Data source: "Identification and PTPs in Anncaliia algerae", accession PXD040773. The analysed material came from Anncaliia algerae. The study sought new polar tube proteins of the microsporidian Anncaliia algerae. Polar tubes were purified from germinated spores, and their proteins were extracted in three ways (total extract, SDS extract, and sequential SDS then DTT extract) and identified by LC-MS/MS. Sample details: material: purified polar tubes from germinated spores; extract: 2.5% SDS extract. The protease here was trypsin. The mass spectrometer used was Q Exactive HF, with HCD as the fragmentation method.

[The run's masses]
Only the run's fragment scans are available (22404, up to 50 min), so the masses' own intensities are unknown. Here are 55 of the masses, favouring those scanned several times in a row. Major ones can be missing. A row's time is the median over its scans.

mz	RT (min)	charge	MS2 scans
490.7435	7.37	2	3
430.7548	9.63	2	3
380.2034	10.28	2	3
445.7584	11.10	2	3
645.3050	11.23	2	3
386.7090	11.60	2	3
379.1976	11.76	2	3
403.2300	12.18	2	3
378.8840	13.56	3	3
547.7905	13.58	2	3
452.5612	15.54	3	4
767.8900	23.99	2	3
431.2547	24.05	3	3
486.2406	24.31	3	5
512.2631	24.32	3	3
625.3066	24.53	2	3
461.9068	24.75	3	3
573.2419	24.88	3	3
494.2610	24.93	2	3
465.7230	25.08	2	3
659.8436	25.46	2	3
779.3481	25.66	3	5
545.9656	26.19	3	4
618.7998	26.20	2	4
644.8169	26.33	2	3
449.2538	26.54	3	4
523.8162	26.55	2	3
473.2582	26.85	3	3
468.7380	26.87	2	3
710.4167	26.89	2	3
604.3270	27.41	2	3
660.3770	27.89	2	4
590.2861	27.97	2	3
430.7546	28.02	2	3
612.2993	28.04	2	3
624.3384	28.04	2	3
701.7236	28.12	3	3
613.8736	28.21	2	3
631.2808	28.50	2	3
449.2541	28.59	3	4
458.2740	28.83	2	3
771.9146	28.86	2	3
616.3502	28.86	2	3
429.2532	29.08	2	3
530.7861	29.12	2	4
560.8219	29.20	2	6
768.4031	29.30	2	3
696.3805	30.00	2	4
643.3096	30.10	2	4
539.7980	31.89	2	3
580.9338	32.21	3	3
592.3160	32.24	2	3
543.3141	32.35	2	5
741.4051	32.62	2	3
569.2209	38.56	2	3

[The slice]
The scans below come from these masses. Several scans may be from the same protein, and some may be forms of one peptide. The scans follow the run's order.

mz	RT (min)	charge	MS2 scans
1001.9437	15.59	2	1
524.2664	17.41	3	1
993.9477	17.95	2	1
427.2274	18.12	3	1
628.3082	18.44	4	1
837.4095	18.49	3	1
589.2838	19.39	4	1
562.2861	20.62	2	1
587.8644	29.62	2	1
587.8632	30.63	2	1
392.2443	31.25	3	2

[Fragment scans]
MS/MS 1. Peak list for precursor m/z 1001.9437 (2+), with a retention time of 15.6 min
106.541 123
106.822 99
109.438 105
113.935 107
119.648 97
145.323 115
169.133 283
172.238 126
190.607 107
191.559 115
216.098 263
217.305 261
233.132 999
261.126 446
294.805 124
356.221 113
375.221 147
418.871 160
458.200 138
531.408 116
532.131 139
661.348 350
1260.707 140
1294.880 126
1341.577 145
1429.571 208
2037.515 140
Shortlist:
1. M(+15.99)ISQVNC(+57.02)YNTDGQTVEK: 60%
Protein: Large ribosomal subunit protein uL4 (H312_02237, A0A059F047), if the peptide is right
What each peak is: {"233.132": "a2", "261.126": "b2", "661.348": "y6", "375.221": "y3", "458.200": "b4-H2O"}

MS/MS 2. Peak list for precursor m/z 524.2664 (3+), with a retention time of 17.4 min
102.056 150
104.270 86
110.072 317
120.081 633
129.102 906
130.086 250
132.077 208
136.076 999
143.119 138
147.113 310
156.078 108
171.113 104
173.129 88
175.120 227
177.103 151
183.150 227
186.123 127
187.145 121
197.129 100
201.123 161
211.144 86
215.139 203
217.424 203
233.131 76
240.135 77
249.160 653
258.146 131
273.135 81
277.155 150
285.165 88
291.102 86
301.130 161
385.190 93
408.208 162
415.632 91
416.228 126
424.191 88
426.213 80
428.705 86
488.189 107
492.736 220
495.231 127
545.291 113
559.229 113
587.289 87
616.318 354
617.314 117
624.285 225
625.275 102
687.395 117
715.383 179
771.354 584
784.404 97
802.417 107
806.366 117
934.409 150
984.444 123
Shortlist:
1. RQPYAVSPLAGM(+15.99)QH: 99%
Protein: Large ribosomal subunit protein uL4 (H312_02237, A0A059F047)
What each peak is: {"136.076": "imm. Y", "616.318": "b5", "110.072": "imm. H", "715.383": "b6", "258.146": "internal AVS", "495.231": "y5-CH4SO", "687.395": "a6", "559.229": "y5", "545.291": "b4", "156.078": "y1", "802.417": "b7", "488.189": "y4", "784.404": "b7-H2O", "385.190": "y7(2+)", "285.165": "b2", "424.191": "y4-CH4SO", "428.705": "y8(2+)", "240.135": "internal AVS-H2O"}

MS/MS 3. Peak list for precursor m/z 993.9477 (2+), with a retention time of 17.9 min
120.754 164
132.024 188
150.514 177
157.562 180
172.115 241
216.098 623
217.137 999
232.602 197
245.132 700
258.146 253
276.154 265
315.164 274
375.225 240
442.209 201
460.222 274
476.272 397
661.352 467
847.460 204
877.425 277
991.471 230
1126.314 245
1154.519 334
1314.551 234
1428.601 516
Shortlist:
1. MISQVNC(+57.02)YNTDGQTVEK: 99%
Protein: Large ribosomal subunit protein uL4 (H312_02237, A0A059F047)
What each peak is: {"217.137": "a2", "245.132": "b2", "216.098": "internal SQ", "1428.601": "y12", "661.352": "y6", "476.272": "y4", "1154.519": "y10", "877.425": "y8", "315.164": "internal SQV", "460.222": "b4", "276.154": "y2", "258.146": "y2-H2O", "375.225": "y3", "1314.551": "y11", "991.471": "y9", "442.209": "b4-H2O"}

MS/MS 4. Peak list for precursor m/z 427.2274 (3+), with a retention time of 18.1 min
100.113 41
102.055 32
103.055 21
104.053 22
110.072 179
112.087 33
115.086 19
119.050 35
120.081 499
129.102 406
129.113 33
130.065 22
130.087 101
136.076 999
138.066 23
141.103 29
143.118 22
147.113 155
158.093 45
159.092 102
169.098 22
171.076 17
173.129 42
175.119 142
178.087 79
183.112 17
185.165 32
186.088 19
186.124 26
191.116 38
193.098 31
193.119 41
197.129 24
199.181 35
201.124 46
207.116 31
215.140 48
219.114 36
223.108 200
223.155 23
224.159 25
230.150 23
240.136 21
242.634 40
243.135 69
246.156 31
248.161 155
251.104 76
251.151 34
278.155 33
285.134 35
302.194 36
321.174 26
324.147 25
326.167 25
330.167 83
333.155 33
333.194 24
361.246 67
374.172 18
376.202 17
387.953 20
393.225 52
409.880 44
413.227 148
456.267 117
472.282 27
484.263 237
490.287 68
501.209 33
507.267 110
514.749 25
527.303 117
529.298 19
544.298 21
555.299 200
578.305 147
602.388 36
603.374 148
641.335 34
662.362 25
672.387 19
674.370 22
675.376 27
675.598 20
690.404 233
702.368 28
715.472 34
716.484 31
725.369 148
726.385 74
Shortlist:
1. RAGQAAFANFAR: 99%
Protein: Large ribosomal subunit protein uL4 (H312_02237, A0A059F047)
What each peak is: {"120.081": "imm. F", "484.263": "b5", "555.299": "b6", "413.227": "b4", "725.369": "y6", "578.305": "y5", "175.119": "y1", "527.303": "a6", "456.267": "a5", "507.267": "y4", "393.225": "y3", "158.093": "y1-NH3", "242.634": "b5(2+)", "278.155": "b6(2+)", "333.155": "internal FAN", "112.087": "imm. R-NH3", "129.113": "a1", "246.156": "y2", "207.116": "b4(2+)", "702.368": "b7", "674.370": "a7", "376.202": "y3-NH3"}

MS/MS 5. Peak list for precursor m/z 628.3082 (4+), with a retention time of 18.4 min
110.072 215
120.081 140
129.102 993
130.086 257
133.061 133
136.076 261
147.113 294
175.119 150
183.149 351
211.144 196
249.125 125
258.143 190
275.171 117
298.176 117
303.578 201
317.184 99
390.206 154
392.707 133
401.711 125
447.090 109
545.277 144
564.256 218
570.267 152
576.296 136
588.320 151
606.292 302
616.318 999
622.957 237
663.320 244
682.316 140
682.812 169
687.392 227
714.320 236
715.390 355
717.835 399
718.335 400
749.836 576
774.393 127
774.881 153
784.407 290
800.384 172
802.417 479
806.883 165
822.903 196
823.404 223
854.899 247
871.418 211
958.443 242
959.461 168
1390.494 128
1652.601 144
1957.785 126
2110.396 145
Relative to scan 2, the neutral mass is about 939.43 Da heavier. Recurring here: that scan's b4, b5, b6 and b7. Shifted by that mass, divided by the ion's charge: scan 2's y7(2+) to 854.899 (y16(2+) here).
Shortlist:
1. RQPYAVSPLAGM(+15.99)QHSAHSWGTGR: 99%
Protein: Large ribosomal subunit protein uL4 (H312_02237, A0A059F047)
What each peak is: {"616.318": "b5", "749.836": "y14(2+)", "802.417": "b7", "718.335": "y14-CH4SO(2+)+i", "717.835": "y14-CH4SO(2+)", "715.390": "b6", "183.149": "internal PL-CO", "784.407": "b7-H2O", "136.076": "imm. Y", "854.899": "y16(2+)", "663.320": "y6", "958.443": "y9", "714.320": "y13(2+)", "687.392": "a6", "823.404": "y16-CH4SO(2+)+i", "110.072": "imm. H", "871.418": "y8", "211.144": "internal PL", "822.903": "y16-CH4SO(2+)", "258.143": "internal AVS", "800.384": "y7", "682.812": "y13-CH4SO(2+)+i", "959.461": "b18-NH3(2+)", "390.206": "y4", "570.267": "y16(3+)", "588.320": "a5", "175.119": "y1", "545.277": "b4", "682.316": "y13-CH4SO(2+)", "576.296": "y5", "392.707": "b7-H2O(2+)", "401.711": "b7(2+)", "298.176": "internal SPL"}

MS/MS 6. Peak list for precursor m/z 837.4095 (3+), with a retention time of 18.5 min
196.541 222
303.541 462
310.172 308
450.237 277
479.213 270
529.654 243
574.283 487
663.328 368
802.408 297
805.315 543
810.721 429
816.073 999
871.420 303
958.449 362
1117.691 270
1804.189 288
The same neutral mass as scan 5, in a different charge state and at about the same time. Recurring here: that scan's b7, y6, y8 and y9.
Shortlist:
1. RQPYAVSPLAGM(+15.99)QHSAHSWGTGR: 60%
Protein: Large ribosomal subunit protein uL4 (H312_02237, A0A059F047), if the peptide is right
What each peak is: {"816.073": "parent-CH4SO(3+)", "663.328": "y6", "958.449": "y9", "871.420": "y8", "802.408": "b7", "450.237": "b8(2+)"}

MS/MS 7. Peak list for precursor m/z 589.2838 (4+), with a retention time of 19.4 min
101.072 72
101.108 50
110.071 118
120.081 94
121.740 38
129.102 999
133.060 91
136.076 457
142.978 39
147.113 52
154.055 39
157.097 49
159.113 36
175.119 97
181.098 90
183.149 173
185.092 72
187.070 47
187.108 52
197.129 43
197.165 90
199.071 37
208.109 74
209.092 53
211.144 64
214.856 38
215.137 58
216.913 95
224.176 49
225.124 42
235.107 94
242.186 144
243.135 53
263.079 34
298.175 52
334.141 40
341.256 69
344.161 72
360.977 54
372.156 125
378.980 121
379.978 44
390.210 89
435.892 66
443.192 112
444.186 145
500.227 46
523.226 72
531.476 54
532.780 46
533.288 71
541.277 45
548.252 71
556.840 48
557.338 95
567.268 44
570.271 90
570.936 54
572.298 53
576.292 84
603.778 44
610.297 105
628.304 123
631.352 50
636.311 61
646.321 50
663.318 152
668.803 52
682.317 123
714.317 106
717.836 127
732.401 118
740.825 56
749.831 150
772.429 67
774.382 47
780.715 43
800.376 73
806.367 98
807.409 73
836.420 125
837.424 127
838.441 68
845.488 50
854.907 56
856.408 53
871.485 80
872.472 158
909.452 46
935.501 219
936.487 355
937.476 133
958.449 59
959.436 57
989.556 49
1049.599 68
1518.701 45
Compared with scan 5, this peptide measures about 156.10 Da lighter. Recurring here: that scan's y5, y6, y7, y9, y13(2+), y14(2+), y16(2+) and y16(3+). Shifted by that mass: that scan's b7 to 646.321 (b6 here).
Shortlist:
1. QPYAVSPLAGM(+15.99)QHSAHSWGTGR: 99%
Protein: Large ribosomal subunit protein uL4 (H312_02237, A0A059F047)
What each peak is: {"136.076": "imm. Y", "663.318": "y6", "749.831": "y14(2+)", "717.836": "y14-CH4SO(2+)", "372.156": "b3-NH3", "628.304": "b6-H2O", "682.317": "y13-CH4SO(2+)", "110.071": "imm. H", "443.192": "b4-NH3", "714.317": "y13(2+)", "806.367": "y15(2+)", "175.119": "y1", "570.271": "y16(3+)", "390.210": "y4", "576.292": "y5", "208.109": "b2-H2O", "800.376": "y7", "101.072": "a1", "548.252": "y10(2+)", "838.441": "b8-H2O", "958.449": "y9", "740.825": "y14-H2O(2+)", "854.907": "y16(2+)", "209.092": "b2-NH3", "298.175": "internal SPL", "646.321": "b6", "774.382": "y15-CH4SO(2+)", "500.227": "y14(3+)", "541.277": "b5-H2O", "603.778": "y11-NH3(2+)"}

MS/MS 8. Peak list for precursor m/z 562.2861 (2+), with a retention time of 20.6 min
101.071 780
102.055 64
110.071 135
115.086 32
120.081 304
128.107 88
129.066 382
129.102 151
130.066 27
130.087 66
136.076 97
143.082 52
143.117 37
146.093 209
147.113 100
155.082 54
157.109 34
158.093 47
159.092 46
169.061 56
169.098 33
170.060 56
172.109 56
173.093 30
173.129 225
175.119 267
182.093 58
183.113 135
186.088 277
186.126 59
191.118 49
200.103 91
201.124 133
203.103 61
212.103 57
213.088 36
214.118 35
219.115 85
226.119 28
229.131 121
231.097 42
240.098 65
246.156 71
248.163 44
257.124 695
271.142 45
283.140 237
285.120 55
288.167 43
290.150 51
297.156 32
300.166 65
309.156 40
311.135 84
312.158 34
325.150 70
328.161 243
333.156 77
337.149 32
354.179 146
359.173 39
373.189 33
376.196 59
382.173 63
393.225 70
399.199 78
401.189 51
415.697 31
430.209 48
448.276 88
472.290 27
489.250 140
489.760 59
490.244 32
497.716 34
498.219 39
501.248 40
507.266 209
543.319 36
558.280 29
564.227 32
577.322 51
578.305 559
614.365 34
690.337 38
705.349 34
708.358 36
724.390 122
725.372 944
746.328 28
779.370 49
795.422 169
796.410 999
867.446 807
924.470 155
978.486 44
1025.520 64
Compared with scan 4, this peptide measures about 156.10 Da lighter. The peaks in common include that scan's y1, y2, y3, y4, y5 and y6. Moved by the same mass: that scan's b4 to 257.124 (b3 here), b5 to 328.161 (b4 here), b6 to 399.199 (b5 here).
Shortlist:
1. AGQAAFANFAR: 99%
Protein: Large ribosomal subunit protein uL4 (H312_02237, A0A059F047)
What each peak is: {"796.410": "y7", "725.372": "y6", "867.446": "y8", "101.071": "a2", "257.124": "b3", "578.305": "y5", "129.066": "b2", "120.081": "imm. F", "186.088": "internal GQ", "175.119": "y1", "328.161": "b4", "507.266": "y4", "229.131": "a3", "200.103": "internal QA", "219.115": "internal AF", "311.135": "b4-NH3", "399.199": "b5", "333.156": "internal FAN", "246.156": "y2", "393.225": "y3", "300.166": "a4", "240.098": "b3-NH3", "382.173": "b5-NH3", "376.196": "y3-NH3", "172.109": "internal QA-CO", "143.082": "internal AA", "290.150": "internal AAF", "191.118": "internal AF-CO", "158.093": "y1-NH3", "271.142": "internal QAA", "978.486": "y9-NH3", "157.109": "y1-H2O", "115.086": "internal AA-CO", "490.244": "y4-NH3"}

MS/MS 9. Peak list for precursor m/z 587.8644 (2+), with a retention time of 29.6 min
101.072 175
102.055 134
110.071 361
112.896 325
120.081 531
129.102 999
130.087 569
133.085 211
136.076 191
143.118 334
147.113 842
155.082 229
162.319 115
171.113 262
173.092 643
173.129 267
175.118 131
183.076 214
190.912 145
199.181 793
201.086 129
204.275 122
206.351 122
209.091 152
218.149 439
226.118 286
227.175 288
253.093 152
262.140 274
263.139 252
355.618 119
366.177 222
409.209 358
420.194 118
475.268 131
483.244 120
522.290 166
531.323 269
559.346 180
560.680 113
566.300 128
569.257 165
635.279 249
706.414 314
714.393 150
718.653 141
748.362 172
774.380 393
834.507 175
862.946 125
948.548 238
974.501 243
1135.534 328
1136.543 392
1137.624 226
Shortlist:
1. ILNKFDLIAK: 99%
Protein: Large ribosomal subunit protein uL4 (H312_02237, A0A059F047)
What each peak is: {"129.102": "y1-H2O", "147.113": "y1", "199.181": "a2", "130.087": "y1-NH3", "120.081": "imm. F", "218.149": "y2", "706.414": "y6", "227.175": "b2", "531.323": "y9(2+)", "948.548": "y8", "559.346": "y5", "834.507": "y7"}

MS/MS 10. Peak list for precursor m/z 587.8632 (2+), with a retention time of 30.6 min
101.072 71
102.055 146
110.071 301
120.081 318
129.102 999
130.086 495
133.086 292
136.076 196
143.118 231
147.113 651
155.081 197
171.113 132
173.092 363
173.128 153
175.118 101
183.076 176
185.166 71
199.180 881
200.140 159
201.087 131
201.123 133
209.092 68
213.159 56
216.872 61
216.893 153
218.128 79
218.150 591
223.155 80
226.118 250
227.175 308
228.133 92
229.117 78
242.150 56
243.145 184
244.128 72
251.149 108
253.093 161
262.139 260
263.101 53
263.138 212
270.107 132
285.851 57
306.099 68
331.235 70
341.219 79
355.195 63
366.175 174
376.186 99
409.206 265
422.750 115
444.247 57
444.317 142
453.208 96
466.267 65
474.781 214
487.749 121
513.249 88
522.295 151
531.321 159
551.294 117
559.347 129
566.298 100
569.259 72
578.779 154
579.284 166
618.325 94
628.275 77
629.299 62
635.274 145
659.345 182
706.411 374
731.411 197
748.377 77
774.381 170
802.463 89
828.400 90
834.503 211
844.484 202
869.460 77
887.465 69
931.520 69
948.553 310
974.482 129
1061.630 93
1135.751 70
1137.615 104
The same precursor as scan 9. The peaks in common include scan 9's b2, y1, y2, y5, y6, y7, y8 and y9(2+).
Shortlist:
1. ILNKFDLIAK: 99%
Protein: Large ribosomal subunit protein uL4 (H312_02237, A0A059F047)
What each peak is: {"129.102": "y1-H2O", "199.180": "a2", "147.113": "y1", "218.150": "y2", "130.086": "y1-NH3", "706.411": "y6", "120.081": "imm. F", "948.553": "y8", "227.175": "b2", "474.781": "y8(2+)", "834.503": "y7", "844.484": "b7", "731.411": "b6", "200.140": "y2-H2O", "531.321": "y9(2+)", "444.317": "y4", "201.123": "y2-NH3", "559.347": "y5", "422.750": "b7(2+)", "376.186": "internal FDL", "1061.630": "y9", "341.219": "b3", "331.235": "y3", "931.520": "y8-NH3", "466.267": "y8-NH3(2+)"}

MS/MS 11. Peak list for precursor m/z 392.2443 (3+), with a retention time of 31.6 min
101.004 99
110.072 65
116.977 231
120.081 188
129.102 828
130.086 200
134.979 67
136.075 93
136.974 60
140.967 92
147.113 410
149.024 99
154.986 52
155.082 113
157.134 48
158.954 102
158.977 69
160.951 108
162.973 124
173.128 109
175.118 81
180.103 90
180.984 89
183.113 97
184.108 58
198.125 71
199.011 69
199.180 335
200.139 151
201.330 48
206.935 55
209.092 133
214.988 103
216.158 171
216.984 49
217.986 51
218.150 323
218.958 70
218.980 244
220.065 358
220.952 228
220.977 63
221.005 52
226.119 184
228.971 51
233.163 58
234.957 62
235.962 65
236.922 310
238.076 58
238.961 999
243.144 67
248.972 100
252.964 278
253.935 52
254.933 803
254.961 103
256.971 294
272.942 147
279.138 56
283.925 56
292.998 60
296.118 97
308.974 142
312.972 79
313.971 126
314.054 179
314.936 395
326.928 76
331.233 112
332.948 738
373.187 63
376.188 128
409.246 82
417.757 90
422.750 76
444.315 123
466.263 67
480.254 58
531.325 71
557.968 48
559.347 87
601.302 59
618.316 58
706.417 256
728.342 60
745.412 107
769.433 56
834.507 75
Same neutral mass as scan 10, at another charge. Shared peaks include scan 10's y1, y2, y3, y4, y5, y6, y7 and y9(2+).
Shortlist:
1. ILNKFDLIAK: 99%
Protein: Large ribosomal subunit protein uL4 (H312_02237, A0A059F047)
What each peak is: {"129.102": "y1-H2O", "147.113": "y1", "199.180": "a2", "218.150": "y2", "706.417": "y6", "130.086": "y1-NH3", "120.081": "imm. F", "200.139": "y2-H2O", "444.315": "y4", "331.233": "y3", "417.757": "y7(2+)", "559.347": "y5", "409.246": "y7-NH3(2+)", "422.750": "b7(2+)", "834.507": "y7", "531.325": "y9(2+)", "466.263": "y8-NH3(2+)"}

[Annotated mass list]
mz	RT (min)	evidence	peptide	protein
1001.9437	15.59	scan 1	M(+15.99)ISQVNC(+57.02)YNTDGQTVEK (uncertain)	Large ribosomal subunit protein uL4 (A0A059F047), if the peptide is right
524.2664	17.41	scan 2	RQPYAVSPLAGM(+15.99)QH	Large ribosomal subunit protein uL4 (A0A059F047)
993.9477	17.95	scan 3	MISQVNC(+57.02)YNTDGQTVEK	Large ribosomal subunit protein uL4 (A0A059F047)
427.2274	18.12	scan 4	RAGQAAFANFAR	Large ribosomal subunit protein uL4 (A0A059F047)
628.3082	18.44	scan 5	RQPYAVSPLAGM(+15.99)QHSAHSWGTGR	Large ribosomal subunit protein uL4 (A0A059F047)
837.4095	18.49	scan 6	RQPYAVSPLAGM(+15.99)QHSAHSWGTGR (uncertain)	Large ribosomal subunit protein uL4 (A0A059F047), if the peptide is right
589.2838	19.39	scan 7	QPYAVSPLAGM(+15.99)QHSAHSWGTGR	Large ribosomal subunit protein uL4 (A0A059F047)
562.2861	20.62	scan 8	AGQAAFANFAR	Large ribosomal subunit protein uL4 (A0A059F047)
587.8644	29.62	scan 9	ILNKFDLIAK	Large ribosomal subunit protein uL4 (A0A059F047)
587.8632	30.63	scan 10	ILNKFDLIAK	Large ribosomal subunit protein uL4 (A0A059F047)
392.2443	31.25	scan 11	ILNKFDLIAK	Large ribosomal subunit protein uL4 (A0A059F047)

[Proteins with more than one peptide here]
- Scans 2, 3, 4, 5, 7, 8, 9, 10 and 11: 7 peptides of Large ribosomal subunit protein uL4 (H312_02237, A0A059F047). These scans cover residues 1-17, 46-68, 83-94 and 298-307 of its 326 residues. Scans 1 and 6 may belong here too.